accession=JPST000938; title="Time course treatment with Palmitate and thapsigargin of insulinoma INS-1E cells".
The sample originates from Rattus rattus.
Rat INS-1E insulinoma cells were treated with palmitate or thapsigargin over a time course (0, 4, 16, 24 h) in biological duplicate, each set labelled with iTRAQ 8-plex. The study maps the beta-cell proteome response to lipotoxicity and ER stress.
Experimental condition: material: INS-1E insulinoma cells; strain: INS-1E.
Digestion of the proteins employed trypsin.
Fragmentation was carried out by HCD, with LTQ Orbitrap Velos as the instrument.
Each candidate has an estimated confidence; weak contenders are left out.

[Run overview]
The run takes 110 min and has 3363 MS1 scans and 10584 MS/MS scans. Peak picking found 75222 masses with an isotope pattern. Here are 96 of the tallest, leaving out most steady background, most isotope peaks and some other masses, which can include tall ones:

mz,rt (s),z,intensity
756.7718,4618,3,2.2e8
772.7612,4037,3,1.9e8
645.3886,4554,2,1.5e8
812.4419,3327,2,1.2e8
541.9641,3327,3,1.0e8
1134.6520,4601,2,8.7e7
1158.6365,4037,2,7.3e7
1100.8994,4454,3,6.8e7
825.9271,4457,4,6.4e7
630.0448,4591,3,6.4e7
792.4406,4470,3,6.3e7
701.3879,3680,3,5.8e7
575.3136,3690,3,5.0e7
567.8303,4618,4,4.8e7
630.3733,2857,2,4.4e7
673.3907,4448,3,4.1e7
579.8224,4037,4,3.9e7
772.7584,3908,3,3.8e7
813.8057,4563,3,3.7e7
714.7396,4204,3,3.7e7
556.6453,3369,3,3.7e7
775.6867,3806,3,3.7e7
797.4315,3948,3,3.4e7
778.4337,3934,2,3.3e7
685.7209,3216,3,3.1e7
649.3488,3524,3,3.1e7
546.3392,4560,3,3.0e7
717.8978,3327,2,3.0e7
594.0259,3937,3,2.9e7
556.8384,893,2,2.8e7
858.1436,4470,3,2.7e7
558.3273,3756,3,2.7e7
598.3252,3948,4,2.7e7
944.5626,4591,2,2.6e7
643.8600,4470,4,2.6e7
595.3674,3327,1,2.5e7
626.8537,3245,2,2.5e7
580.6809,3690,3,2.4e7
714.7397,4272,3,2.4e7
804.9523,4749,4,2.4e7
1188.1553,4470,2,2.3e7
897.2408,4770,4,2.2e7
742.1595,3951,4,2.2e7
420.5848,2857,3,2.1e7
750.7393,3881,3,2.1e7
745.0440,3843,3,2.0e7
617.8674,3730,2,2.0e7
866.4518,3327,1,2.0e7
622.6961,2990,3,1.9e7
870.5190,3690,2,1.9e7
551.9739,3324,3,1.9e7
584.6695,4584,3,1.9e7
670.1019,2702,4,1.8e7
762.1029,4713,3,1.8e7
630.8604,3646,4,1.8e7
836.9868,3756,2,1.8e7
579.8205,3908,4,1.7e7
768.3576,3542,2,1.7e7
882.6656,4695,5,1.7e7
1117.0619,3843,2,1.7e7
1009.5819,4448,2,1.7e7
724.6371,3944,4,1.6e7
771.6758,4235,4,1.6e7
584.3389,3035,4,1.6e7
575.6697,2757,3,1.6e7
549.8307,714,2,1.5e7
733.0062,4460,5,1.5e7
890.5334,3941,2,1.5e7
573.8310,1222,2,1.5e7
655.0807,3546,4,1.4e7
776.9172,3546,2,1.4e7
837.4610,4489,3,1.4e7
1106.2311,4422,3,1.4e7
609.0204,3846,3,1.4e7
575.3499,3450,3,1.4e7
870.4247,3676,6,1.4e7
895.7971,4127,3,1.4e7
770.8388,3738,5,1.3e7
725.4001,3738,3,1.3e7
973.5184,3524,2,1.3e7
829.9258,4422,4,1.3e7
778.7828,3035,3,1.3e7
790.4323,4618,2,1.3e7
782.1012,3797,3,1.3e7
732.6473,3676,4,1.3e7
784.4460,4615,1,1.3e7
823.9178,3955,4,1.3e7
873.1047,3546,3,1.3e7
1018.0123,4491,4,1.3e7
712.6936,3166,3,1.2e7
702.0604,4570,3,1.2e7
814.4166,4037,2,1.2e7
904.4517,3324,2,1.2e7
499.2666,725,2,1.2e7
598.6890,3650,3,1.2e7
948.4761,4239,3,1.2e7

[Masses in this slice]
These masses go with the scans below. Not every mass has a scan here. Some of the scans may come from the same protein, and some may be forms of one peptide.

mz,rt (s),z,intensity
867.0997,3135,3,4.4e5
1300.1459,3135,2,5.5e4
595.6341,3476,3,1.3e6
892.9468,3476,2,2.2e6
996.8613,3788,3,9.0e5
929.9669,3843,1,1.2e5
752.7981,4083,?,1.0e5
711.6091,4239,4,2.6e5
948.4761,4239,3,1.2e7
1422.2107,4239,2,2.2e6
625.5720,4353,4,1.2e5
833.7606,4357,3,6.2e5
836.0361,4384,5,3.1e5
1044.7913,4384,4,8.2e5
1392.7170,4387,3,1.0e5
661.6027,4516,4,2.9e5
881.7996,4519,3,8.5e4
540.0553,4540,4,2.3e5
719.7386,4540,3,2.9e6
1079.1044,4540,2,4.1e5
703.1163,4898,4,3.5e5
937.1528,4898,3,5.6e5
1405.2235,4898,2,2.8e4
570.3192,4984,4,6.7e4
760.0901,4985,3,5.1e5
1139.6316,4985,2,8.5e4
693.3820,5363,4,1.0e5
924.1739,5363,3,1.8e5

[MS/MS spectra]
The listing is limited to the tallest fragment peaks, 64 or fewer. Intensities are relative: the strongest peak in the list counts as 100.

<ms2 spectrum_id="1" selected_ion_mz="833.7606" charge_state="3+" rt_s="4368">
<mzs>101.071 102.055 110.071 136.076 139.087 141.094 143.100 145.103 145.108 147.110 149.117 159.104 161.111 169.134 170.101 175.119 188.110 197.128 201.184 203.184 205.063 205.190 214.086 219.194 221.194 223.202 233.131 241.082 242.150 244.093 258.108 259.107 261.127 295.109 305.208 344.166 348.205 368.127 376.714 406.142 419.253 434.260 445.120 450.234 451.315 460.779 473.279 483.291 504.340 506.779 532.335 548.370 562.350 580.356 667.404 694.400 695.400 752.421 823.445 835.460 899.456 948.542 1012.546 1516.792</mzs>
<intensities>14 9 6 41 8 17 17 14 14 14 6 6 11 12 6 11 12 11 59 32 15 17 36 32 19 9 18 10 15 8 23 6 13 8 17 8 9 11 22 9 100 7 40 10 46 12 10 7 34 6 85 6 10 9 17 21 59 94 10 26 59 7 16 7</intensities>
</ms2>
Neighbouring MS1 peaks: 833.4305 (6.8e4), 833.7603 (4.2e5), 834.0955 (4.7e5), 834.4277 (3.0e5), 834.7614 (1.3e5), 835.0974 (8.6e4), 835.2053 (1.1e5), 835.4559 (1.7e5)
Assignments: 451.32 y1 +K[iTRAQ8plex] | 580.36 y2 +E | 694.40 y3 +N | 823.45 y4 +E | 419.25 b1 +[iTRAQ8plex]-N | 532.34 b2 +L | 695.40 b3 +Y | 752.42 b4 +G | 899.46 b5 +M[Oxidation] | 1012.55 b6 +L | 562.35 y2-H2O | 835.46 b5-CH4SO | 948.54 b6-CH4SO | 504.34 a2 | 667.40 a3 | 205.06 int. GM[Oxidation] | 233.13 int. M[Oxidation]L-CO | 242.15 int. LQ | 244.09 int. EN | 258.11 int. QE | 261.13 int. M[Oxidation]L | 295.11 int. FM[Oxidation] | 368.13 int. YGM[Oxidation] | 101.07 immonium Q | 102.06 immonium E | 136.08 immonium Y | 305.21 whole tag | 259.11 int. QE+i
Top hit: [iTRAQ8plex]-NLYGM[Oxidation]LQEFM[Oxidation]LENEK[iTRAQ8plex] (very strong, 99%)

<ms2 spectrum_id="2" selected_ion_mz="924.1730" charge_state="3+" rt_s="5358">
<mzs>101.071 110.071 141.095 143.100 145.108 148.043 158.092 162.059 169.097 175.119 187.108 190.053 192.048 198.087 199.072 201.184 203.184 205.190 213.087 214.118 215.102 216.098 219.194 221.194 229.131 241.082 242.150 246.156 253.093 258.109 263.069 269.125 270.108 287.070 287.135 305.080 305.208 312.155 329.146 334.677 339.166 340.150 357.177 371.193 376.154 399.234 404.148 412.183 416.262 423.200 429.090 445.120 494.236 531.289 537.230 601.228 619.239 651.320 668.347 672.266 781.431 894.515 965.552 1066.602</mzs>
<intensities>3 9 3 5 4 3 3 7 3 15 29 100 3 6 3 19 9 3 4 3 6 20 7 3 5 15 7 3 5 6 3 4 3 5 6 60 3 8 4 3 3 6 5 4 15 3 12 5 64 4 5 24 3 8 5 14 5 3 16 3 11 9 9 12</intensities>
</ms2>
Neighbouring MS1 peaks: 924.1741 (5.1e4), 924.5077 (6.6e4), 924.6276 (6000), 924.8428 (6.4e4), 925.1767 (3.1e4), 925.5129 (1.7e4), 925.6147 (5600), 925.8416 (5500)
Assignments: 175.12 y1 +R | 246.16 y2 +A | 416.26 y4 +GL | 531.29 y5 +D | 668.35 y6 +H | 334.68 y6(2+) | 781.43 y7 +I | 894.52 y8 +L | 965.55 y9 +A | 1066.60 y10 +T | 190.05 b1 +[Acetyl]-M[Oxidation] | 305.08 b2 +D | 404.15 b3 +V | 619.24 b5 +NT | 158.09 y1-NH3 | 229.13 y2-NH3 | 399.23 y4-NH3 | 651.32 y6-NH3 | 241.08 b2-CH4SO | 287.07 b2-H2O | 340.15 b3-CH4SO | 601.23 b5-H2O | 672.27 b6-H2O | 162.06 a1 | 376.15 a3 | 187.11 int. DV-CO | 198.09 int. NT-H2O | 214.12 int. VN | 215.10 int. DV | 216.10 int. NT | 242.15 int. LQ | 253.09 int. HD | 258.11 int. QE | 269.13 int. NTA-H2O | 287.14 int. NTA | 329.15 int. DVN | 339.17 int. QEV-H2O | 357.18 int. QEV | 371.19 int. LQE | 423.20 int. IHDG | 101.07 immonium Q | 110.07 immonium H | 305.21 whole tag
Top hit: [Acetyl]-M[Oxidation]DVNTALQEVLK[iTRAQ8plex]TALIHDGLAR (very strong, 99%)

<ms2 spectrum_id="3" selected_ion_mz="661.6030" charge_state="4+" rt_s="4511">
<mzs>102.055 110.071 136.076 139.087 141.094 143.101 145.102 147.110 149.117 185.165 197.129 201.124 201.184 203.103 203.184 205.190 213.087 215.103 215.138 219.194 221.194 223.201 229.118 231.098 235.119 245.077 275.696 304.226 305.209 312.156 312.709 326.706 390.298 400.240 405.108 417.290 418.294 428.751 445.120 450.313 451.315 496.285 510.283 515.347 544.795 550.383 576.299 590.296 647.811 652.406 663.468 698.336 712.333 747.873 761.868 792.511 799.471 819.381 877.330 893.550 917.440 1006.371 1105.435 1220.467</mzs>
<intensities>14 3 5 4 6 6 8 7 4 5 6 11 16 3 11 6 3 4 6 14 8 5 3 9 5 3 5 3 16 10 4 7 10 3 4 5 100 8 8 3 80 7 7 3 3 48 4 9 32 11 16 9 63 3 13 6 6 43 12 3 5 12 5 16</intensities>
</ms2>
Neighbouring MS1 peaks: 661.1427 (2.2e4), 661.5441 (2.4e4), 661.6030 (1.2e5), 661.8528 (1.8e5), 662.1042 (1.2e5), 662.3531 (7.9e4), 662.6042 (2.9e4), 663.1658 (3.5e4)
Assignments: 451.32 y1 +K[iTRAQ8plex] | 550.38 y2 +V | 275.70 y2(2+) | 663.47 y3 +L | 792.51 y4 +E | 893.55 y5 +T | 418.29 b1 +[iTRAQ8plex]-I | 515.35 b2 +P | 652.41 b3 +H | 326.71 b3(2+) | 799.47 b4 +F | 400.24 b4(2+) | 428.75 b5(2+) +G | 510.28 b6(2+) +Y | 590.30 b7(2+) +C[Carbamidomethyl] | 647.81 b8(2+) +D | 712.33 b9(2+) +E | 761.87 b10(2+) +V | 819.38 b11(2+) +D | 917.44 b13-H2O(2+) | 390.30 a1 | 197.13 int. LT-H2O | 201.12 int. EV-CO | 203.10 int. TE-CO | 213.09 int. TE-H2O | 215.10 int. VD | 215.14 int. LT | 229.12 int. EV | 231.10 int. TE | 235.12 int. PH | 245.08 int. DE | 405.11 int. C[Carbamidomethyl]DE | 102.06 immonium E | 110.07 immonium H | 136.08 immonium Y | 305.21 whole tag
Top hit: [iTRAQ8plex]-IPHFGYC[Carbamidomethyl]DEVDLTELVK[iTRAQ8plex] (very strong, 99%)

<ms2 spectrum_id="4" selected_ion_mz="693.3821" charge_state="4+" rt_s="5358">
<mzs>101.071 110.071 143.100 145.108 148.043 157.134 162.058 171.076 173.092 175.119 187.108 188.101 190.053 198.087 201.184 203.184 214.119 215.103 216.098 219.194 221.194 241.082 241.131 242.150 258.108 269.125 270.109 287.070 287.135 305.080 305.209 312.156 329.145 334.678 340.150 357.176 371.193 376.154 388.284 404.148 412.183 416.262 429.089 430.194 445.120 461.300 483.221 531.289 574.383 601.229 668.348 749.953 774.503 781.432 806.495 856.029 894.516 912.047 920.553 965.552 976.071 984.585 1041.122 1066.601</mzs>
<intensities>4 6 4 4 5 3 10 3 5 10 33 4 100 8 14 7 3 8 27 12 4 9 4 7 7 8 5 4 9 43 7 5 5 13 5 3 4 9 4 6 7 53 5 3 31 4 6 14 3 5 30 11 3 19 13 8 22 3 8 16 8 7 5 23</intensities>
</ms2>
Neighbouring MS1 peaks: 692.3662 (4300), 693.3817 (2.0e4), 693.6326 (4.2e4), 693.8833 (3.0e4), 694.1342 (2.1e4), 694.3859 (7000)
The same neutral mass as scan 2, at another charge and at about the same time. Recurring here: that scan's y4, y5, y6, y6(2+), y7, y8, y9 and y10.
Assignments: 175.12 y1 +R | 416.26 y4 +GLA | 531.29 y5 +D | 668.35 y6 +H | 334.68 y6(2+) | 781.43 y7 +I | 894.52 y8 +L | 965.55 y9 +A | 1066.60 y10 +T | 749.95 y11(2+) +K[iTRAQ8plex] | 806.50 y12(2+) +L | 856.03 y13(2+) +V | 920.55 y14(2+) +E | 984.59 y15(2+) +Q | 1041.12 y16(2+) +L | 190.05 b1 +[Acetyl]-M[Oxidation] | 305.08 b2 +D | 404.15 b3 +V | 912.05 y14-NH3(2+) | 976.07 y15-NH3(2+) | 241.08 b2-CH4SO | 287.07 b2-H2O | 340.15 b3-CH4SO | 601.23 b5-H2O | 162.06 a1 | 376.15 a3 | 173.09 int. TA | 187.11 int. DV-CO | 188.10 int. NT-CO | 198.09 int. NT-H2O | 214.12 int. VN | 215.10 int. DV | 216.10 int. NT | 242.15 int. LQ | 258.11 int. QE | 269.13 int. NTA-H2O | 287.14 int. NTA | 329.15 int. DVN | 357.18 int. QEV | 371.19 int. LQE | 430.19 int. DVNT | 774.50 int. EVLK[iTRAQ8plex] | 101.07 immonium Q | 110.07 immonium H | 305.21 whole tag
Top hit: [Acetyl]-M[Oxidation]DVNTALQEVLK[iTRAQ8plex]TALIHDGLAR (very strong, 99%)

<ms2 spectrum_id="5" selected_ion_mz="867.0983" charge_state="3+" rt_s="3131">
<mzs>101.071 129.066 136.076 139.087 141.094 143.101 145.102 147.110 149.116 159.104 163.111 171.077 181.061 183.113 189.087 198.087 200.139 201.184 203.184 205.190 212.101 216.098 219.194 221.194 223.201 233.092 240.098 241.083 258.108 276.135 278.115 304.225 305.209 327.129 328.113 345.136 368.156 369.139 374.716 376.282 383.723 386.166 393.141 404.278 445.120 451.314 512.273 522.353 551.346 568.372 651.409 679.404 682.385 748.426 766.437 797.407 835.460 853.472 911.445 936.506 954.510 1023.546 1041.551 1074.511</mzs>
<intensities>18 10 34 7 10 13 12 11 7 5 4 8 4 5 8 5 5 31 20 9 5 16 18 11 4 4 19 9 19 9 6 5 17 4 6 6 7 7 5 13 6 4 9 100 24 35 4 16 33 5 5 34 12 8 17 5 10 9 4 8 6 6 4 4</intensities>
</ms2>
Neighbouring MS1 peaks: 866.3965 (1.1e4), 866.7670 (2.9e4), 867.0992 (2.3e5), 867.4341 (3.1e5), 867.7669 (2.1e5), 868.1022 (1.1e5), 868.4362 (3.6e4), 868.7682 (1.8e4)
Assignments: 451.31 y1 +K[iTRAQ8plex] | 522.35 y2 +A | 682.39 y3 +C[Carbamidomethyl] | 797.41 y4 +D | 911.45 y5 +N | 1074.51 y6 +Y | 404.28 b1 +[iTRAQ8plex]-V | 551.35 b2 +F | 679.40 b3 +Q | 766.44 b4 +S | 853.47 b5 +S | 954.51 b6 +T | 1041.55 b7 +S | 748.43 b4-H2O | 835.46 b5-H2O | 936.51 b6-H2O | 1023.55 b7-H2O | 376.28 a1 | 651.41 a3 | 171.08 int. ST-H2O | 189.09 int. ST | 198.09 int. QS-H2O | 216.10 int. QS | 240.10 int. QE-H2O | 258.11 int. QE | 276.14 int. FQ | 278.12 int. YN | 327.13 int. SQE-H2O | 345.14 int. SQE | 368.16 int. QEQ-H2O | 386.17 int. QEQ | 393.14 int. YND | 101.07 immonium Q | 136.08 immonium Y | 305.21 whole tag
Top hit: [iTRAQ8plex]-VFQSSTSQEQVYNDC[Carbamidomethyl]AK[iTRAQ8plex] (very strong, 99%)

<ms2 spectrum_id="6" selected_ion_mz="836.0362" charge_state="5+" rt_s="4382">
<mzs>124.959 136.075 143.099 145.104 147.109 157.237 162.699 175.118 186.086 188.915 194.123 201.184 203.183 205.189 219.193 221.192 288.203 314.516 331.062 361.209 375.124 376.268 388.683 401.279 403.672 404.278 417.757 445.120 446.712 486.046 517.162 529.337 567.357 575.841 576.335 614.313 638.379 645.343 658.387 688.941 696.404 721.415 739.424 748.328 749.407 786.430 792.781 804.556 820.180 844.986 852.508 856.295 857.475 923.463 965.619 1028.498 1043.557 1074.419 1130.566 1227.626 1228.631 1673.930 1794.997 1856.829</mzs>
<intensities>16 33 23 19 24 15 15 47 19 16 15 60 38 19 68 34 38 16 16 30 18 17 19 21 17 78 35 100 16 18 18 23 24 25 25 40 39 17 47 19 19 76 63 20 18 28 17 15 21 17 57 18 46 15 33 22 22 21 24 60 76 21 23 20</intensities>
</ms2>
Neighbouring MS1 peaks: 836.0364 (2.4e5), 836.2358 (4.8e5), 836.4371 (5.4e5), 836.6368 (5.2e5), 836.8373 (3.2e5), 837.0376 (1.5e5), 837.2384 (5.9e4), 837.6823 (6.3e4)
Assignments: 175.12 y1 +R | 288.20 y2 +I | 401.28 y3 +L | 529.34 y4 +Q | 658.39 y5 +E | 786.43 y6 +Q | 857.48 y7 +A | 1043.56 y9 +GE | 1130.57 y10 +S | 1227.63 y11 +P | 614.31 y11(2+) | 404.28 b1 +[iTRAQ8plex]-V | 567.36 b2 +Y | 638.38 b3 +A | 739.42 b4 +T | 852.51 b5 +I | 965.62 b6 +L | 721.42 b4-H2O | 186.09 int. NA | 136.08 immonium Y | 1228.63 y11+i
Top hit: [iTRAQ8plex]-VYATILNAGTNTDGC[Carbamidomethyl]K[iTRAQ8plex]EQGVTFPSGEAQEQLIR (very strong, 99%)

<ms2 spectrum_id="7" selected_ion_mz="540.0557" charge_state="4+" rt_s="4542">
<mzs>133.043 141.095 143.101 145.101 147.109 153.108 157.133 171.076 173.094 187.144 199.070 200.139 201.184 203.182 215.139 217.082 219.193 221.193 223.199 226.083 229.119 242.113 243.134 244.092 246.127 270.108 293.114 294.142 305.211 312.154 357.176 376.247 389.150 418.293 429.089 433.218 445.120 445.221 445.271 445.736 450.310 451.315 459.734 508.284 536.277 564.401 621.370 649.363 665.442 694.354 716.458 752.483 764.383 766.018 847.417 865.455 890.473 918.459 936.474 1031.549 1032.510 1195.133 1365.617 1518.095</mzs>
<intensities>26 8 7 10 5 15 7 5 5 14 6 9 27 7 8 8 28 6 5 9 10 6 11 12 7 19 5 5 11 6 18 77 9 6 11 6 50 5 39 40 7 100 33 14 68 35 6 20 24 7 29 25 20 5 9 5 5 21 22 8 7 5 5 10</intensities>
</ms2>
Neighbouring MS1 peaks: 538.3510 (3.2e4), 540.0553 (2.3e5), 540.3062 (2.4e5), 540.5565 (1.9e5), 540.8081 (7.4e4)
Assignments: 451.32 y1 +K[iTRAQ8plex] | 564.40 y2 +L | 665.44 y3 +T | 752.48 y4 +S | 376.25 b1 +[iTRAQ8plex]-A | 536.28 b2 +C[Carbamidomethyl] | 649.36 b3 +I | 764.38 b4 +D | 936.47 b6 +TA | 847.42 b5-H2O | 918.46 b6-H2O | 1031.55 b7-H2O | 508.28 a2 | 621.37 a3 | 173.09 int. TA | 187.14 int. TL-CO | 199.07 int. DT-H2O | 215.14 int. TL | 217.08 int. DT | 226.08 int. EN-H2O | 229.12 int. ID | 243.13 int. LE | 244.09 int. EN | 357.18 int. LEN | 389.15 int. C[Carbamidomethyl]ID | 133.04 immonium C(cam) | 305.21 whole tag
Top hit: [iTRAQ8plex]-AC[Carbamidomethyl]IDTALENLSTLK[iTRAQ8plex] (very strong, 99%)

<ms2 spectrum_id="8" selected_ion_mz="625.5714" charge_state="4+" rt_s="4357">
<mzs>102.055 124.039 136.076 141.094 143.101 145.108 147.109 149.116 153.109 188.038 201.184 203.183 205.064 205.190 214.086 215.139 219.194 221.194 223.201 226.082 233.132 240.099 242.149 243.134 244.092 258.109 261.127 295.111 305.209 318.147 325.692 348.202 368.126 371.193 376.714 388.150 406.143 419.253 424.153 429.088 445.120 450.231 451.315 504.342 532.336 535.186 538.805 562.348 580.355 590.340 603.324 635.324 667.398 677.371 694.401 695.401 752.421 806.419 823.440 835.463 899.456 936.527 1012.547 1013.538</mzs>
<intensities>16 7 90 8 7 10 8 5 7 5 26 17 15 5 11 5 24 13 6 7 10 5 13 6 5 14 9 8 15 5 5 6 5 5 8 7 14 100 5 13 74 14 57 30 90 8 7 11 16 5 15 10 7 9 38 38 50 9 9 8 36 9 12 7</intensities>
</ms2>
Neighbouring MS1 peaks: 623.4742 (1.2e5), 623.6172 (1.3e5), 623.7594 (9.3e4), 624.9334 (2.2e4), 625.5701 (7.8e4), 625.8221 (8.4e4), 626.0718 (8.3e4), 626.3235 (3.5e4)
Same neutral mass as scan 1, in a different charge state and at about the same time. Recurring here: scan 1's b3, b4, b5, b6, y1, y2, y3 and y4.
Assignments: 451.32 y1 +K[iTRAQ8plex] | 580.36 y2 +E | 694.40 y3 +N | 823.44 y4 +E | 936.53 y5 +L | 419.25 b1 +[iTRAQ8plex]-N | 532.34 b2 +L | 695.40 b3 +Y | 752.42 b4 +G | 899.46 b5 +M[Oxidation] | 1012.55 b6 +L | 562.35 y2-H2O | 806.42 y4-NH3 | 835.46 b5-CH4SO | 504.34 a2 | 667.40 a3 | 205.06 int. GM[Oxidation] | 215.14 int. LE-CO | 226.08 int. EN-H2O | 233.13 int. M[Oxidation]L-CO | 240.10 int. QE-H2O | 242.15 int. LQ | 243.13 int. LE | 244.09 int. EN | 258.11 int. QE | 261.13 int. M[Oxidation]L | 295.11 int. FM[Oxidation] | 318.15 int. GM[Oxidation]L | 368.13 int. YGM[Oxidation] | 371.19 int. LQE | 406.14 int. EFM[Oxidation]-H2O | 424.15 int. EFM[Oxidation] | 102.06 immonium E | 136.08 immonium Y | 305.21 whole tag | 1013.54 b6+i
Top hit: [iTRAQ8plex]-NLYGM[Oxidation]LQEFM[Oxidation]LENEK[iTRAQ8plex] (very strong, 99%)

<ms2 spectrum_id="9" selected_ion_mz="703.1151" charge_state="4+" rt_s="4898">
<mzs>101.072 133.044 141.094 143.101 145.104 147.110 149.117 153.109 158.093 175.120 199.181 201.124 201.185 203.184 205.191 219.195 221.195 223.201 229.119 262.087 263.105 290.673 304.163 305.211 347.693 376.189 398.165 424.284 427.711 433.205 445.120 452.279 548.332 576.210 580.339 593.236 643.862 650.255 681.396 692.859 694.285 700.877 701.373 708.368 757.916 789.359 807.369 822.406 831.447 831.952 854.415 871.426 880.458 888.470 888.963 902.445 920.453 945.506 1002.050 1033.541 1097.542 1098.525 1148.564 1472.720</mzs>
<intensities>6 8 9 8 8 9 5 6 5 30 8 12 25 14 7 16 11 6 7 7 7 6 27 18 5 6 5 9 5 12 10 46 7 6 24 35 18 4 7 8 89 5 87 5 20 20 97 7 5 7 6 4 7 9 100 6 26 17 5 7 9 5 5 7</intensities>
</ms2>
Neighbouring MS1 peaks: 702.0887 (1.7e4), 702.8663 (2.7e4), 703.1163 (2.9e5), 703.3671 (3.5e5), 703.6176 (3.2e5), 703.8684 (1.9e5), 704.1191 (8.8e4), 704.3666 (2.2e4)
Assignments: 175.12 y1 +R | 304.16 y2 +E | 433.21 y3 +E | 593.24 y4 +C[Carbamidomethyl] | 694.29 y5 +T | 807.37 y6 +L | 920.45 y7 +I | 1033.54 y8 +L | 1148.56 y9 +D | 452.28 b1 +[iTRAQ8plex]-F | 580.34 b2 +Q | 854.42 b4 +NC[Carbamidomethyl] | 643.86 b5(2+) +K[iTRAQ8plex] | 701.37 b6(2+) +D | 757.92 b7(2+) +L | 831.45 b8(2+) +F | 888.96 b9(2+) +D | 945.51 b10(2+) +L | 1002.05 b11(2+) +I | 158.09 y1-NH3 | 576.21 y4-NH3 | 789.36 y6-H2O | 902.45 y7-H2O | 692.86 b6-NH3(2+) | 880.46 b9-NH3(2+) | 424.28 a1 | 201.12 int. DL-CO | 229.12 int. DL | 262.09 int. TC[Carbamidomethyl] | 263.11 int. FD | 376.19 int. DLF | 548.33 int. K[iTRAQ8plex]D | 708.37 int. C[Carbamidomethyl]K[iTRAQ8plex]D | 822.41 int. NC[Carbamidomethyl]K[iTRAQ8plex]D | 101.07 immonium Q | 133.04 immonium C(cam) | 305.21 whole tag | 831.95 b8(2+)+i
Top hit: [iTRAQ8plex]-FQNC[Carbamidomethyl]K[iTRAQ8plex]DLFDLILTC[Carbamidomethyl]EER (very strong, 99%)

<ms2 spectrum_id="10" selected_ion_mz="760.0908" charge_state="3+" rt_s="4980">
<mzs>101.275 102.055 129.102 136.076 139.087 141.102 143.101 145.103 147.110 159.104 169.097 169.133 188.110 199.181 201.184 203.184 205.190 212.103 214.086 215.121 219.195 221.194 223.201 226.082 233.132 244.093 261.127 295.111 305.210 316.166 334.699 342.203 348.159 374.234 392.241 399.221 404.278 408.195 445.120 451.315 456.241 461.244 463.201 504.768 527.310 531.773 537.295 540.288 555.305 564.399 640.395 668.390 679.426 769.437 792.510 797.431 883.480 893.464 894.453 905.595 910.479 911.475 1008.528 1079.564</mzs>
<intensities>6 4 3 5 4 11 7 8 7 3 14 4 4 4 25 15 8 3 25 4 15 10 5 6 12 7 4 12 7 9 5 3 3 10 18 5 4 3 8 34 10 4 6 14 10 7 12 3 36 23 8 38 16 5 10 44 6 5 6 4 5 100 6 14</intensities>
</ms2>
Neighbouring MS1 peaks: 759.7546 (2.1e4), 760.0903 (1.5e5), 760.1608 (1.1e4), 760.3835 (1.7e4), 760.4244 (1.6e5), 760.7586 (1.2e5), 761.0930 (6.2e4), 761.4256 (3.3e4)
Assignments: 451.32 y1 +K[iTRAQ8plex] | 564.40 y2 +L | 679.43 y3 +D | 792.51 y4 +L | 905.60 y5 +L | 392.24 b1 +[iTRAQ8plex]-S | 555.31 b2 +Y | 668.39 b3 +L | 797.43 b4 +E | 911.48 b5 +N | 1008.53 b6 +P | 1079.56 b7 +A | 537.30 b2-H2O | 893.46 b5-H2O | 894.45 b5-NH3 | 527.31 a2 | 640.40 a3 | 769.44 a4 | 883.48 a5 | 141.10 int. PA-CO | 169.10 int. PA | 212.10 int. NP | 226.08 int. EN-H2O | 233.13 int. M[Oxidation]L-CO | 244.09 int. EN | 261.13 int. M[Oxidation]L | 295.11 int. FM[Oxidation] | 316.17 int. PAF | 342.20 int. LLD | 408.20 int. FM[Oxidation]L | 463.20 int. PAFM[Oxidation] | 102.06 immonium E | 136.08 immonium Y | 305.21 whole tag
Top hit: [iTRAQ8plex]-SYLENPAFM[Oxidation]LLDLK[iTRAQ8plex] (very strong, 99%)

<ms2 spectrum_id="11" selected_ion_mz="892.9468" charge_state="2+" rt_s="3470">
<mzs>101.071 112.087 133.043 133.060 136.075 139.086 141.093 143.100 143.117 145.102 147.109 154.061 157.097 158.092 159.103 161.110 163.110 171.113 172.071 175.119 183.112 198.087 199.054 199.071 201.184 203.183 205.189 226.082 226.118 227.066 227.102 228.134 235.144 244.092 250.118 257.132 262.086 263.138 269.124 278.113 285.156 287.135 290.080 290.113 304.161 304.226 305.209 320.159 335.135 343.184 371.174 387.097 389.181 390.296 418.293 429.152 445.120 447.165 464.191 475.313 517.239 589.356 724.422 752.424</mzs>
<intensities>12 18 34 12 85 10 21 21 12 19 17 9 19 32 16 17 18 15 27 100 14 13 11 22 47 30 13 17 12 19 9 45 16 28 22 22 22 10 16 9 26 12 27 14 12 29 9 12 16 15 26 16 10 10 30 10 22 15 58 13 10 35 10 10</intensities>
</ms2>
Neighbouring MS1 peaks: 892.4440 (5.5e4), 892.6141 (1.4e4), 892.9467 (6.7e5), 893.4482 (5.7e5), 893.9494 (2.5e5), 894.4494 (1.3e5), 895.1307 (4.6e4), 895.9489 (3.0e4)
Assignments: 175.12 y1 +R | 304.16 y2 +E | 464.19 y3 +C[Carbamidomethyl] | 517.24 y9(2+) | 418.29 b1 +[iTRAQ8plex]-L | 475.31 b2 +G | 589.36 b3 +N | 752.42 b4 +Y | 158.09 y1-NH3 | 287.14 y2-NH3 | 447.17 y3-NH3 | 724.42 a4 | 228.13 int. VGA | 320.16 int. YVG | 335.14 int. GNY | 101.07 immonium Q | 112.09 immonium R-NH3 | 133.04 immonium C(cam) | 136.08 immonium Y | 305.21 whole tag
Top hit: [iTRAQ8plex]-LGNYVGAVQDC[Carbamidomethyl]ER (very strong, 99%)

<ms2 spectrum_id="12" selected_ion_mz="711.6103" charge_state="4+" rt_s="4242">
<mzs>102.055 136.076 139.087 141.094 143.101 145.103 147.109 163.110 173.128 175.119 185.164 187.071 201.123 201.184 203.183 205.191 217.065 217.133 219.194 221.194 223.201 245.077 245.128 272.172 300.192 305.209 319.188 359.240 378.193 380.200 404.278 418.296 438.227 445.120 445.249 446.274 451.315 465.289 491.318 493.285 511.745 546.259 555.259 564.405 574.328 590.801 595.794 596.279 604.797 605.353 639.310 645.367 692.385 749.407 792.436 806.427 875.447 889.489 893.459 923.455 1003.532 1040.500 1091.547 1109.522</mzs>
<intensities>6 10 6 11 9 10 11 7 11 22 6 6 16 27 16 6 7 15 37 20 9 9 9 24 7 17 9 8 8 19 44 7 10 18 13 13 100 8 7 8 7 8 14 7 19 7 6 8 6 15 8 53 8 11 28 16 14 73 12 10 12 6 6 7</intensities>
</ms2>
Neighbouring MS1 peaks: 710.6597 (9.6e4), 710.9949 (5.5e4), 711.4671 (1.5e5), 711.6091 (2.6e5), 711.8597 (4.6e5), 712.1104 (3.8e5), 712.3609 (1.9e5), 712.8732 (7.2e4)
Assignments: 175.12 y1 +R | 359.24 y3 +AL | 446.27 y4 +S | 574.33 y5 +Q | 645.37 y6 +A | 792.44 y7 +F | 889.49 y8 +P | 445.25 y8(2+) | 1003.53 y9 +N | 404.28 b1 +[iTRAQ8plex]-V | 491.32 b2 +S | 605.35 b3 +N | 692.39 b4 +S | 749.41 b5 +G | 806.43 b6 +G | 893.46 b7 +S | 1040.50 b8 +M[Oxidation] | 875.45 b7-H2O | 1109.52 b9-H2O | 300.19 int. VSL | 102.06 immonium E | 305.21 whole tag
Top hit: [iTRAQ8plex]-VSNSGGSM[Oxidation]SVSLVADENPFAQSALR (very strong, 99%)

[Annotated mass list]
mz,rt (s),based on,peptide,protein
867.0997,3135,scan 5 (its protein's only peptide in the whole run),[iTRAQ8plex]-VFQSSTSQEQVYNDC[Carbamidomethyl]AK[iTRAQ8plex],Kif5b (rests on one peptide)
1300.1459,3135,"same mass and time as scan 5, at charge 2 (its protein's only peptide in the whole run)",[iTRAQ8plex]-VFQSSTSQEQVYNDC[Carbamidomethyl]AK[iTRAQ8plex],Kif5b (rests on one peptide)
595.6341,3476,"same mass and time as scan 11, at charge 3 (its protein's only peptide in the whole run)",[iTRAQ8plex]-LGNYVGAVQDC[Carbamidomethyl]ER,Sgta (rests on one peptide)
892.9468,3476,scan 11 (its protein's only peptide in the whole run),[iTRAQ8plex]-LGNYVGAVQDC[Carbamidomethyl]ER,Sgta (rests on one peptide)
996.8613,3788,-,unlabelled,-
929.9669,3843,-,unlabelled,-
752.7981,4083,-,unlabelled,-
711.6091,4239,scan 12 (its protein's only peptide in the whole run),[iTRAQ8plex]-VSNSGGSM[Oxidation]SVSLVADENPFAQSALR,Gsn (rests on one peptide)
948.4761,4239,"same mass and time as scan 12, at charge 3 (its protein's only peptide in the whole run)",[iTRAQ8plex]-VSNSGGSM[Oxidation]SVSLVADENPFAQSALR,Gsn (rests on one peptide)
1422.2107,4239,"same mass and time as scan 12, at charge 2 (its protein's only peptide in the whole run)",[iTRAQ8plex]-VSNSGGSM[Oxidation]SVSLVADENPFAQSALR,Gsn (rests on one peptide)
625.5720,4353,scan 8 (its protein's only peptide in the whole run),[iTRAQ8plex]-NLYGM[Oxidation]LQEFM[Oxidation]LENEK[iTRAQ8plex],Kif12 (rests on one peptide)
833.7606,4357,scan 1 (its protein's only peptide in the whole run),[iTRAQ8plex]-NLYGM[Oxidation]LQEFM[Oxidation]LENEK[iTRAQ8plex],Kif12 (rests on one peptide)
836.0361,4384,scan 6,[iTRAQ8plex]-VYATILNAGTNTDGC[Carbamidomethyl]K[iTRAQ8plex]EQGVTFPSGEAQEQLIR,Fasn
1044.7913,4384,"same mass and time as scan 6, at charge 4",[iTRAQ8plex]-VYATILNAGTNTDGC[Carbamidomethyl]K[iTRAQ8plex]EQGVTFPSGEAQEQLIR,Fasn
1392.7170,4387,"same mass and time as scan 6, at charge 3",[iTRAQ8plex]-VYATILNAGTNTDGC[Carbamidomethyl]K[iTRAQ8plex]EQGVTFPSGEAQEQLIR,Fasn
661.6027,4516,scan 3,[iTRAQ8plex]-IPHFGYC[Carbamidomethyl]DEVDLTELVK[iTRAQ8plex],Dbt
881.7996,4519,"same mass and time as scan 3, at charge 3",[iTRAQ8plex]-IPHFGYC[Carbamidomethyl]DEVDLTELVK[iTRAQ8plex],Dbt
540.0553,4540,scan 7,[iTRAQ8plex]-AC[Carbamidomethyl]IDTALENLSTLK[iTRAQ8plex],Fasn
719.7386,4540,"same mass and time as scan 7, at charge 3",[iTRAQ8plex]-AC[Carbamidomethyl]IDTALENLSTLK[iTRAQ8plex],Fasn
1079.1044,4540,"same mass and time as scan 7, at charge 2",[iTRAQ8plex]-AC[Carbamidomethyl]IDTALENLSTLK[iTRAQ8plex],Fasn
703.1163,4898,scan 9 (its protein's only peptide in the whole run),[iTRAQ8plex]-FQNC[Carbamidomethyl]K[iTRAQ8plex]DLFDLILTC[Carbamidomethyl]EER,Ssu72 (rests on one peptide)
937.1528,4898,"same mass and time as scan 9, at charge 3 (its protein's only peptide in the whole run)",[iTRAQ8plex]-FQNC[Carbamidomethyl]K[iTRAQ8plex]DLFDLILTC[Carbamidomethyl]EER,Ssu72 (rests on one peptide)
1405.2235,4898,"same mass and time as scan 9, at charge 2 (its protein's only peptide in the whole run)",[iTRAQ8plex]-FQNC[Carbamidomethyl]K[iTRAQ8plex]DLFDLILTC[Carbamidomethyl]EER,Ssu72 (rests on one peptide)
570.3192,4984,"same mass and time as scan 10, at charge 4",[iTRAQ8plex]-SYLENPAFM[Oxidation]LLDLK[iTRAQ8plex],Dbt
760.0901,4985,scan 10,[iTRAQ8plex]-SYLENPAFM[Oxidation]LLDLK[iTRAQ8plex],Dbt
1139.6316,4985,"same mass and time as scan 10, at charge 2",[iTRAQ8plex]-SYLENPAFM[Oxidation]LLDLK[iTRAQ8plex],Dbt
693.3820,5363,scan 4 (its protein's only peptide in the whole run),[Acetyl]-M[Oxidation]DVNTALQEVLK[iTRAQ8plex]TALIHDGLAR,Rps12 (rests on one peptide)
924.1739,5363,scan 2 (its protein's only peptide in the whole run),[Acetyl]-M[Oxidation]DVNTALQEVLK[iTRAQ8plex]TALIHDGLAR,Rps12 (rests on one peptide)

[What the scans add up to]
- Scans 3 and 10: 2 peptides of Dihydrolipoamide acetyltransferase component of pyruvate dehydrogenase complex (Dbt, F7EMY8, Rattus norvegicus). These scans cover residues 273-289 and 469-482 of its 482 residues.
- Scans 6 and 7: 2 peptides of Fatty acid synthase (Fasn, P12785, Rattus norvegicus). These scans cover residues 242-274 and 1221-1234 of its 2505 residues.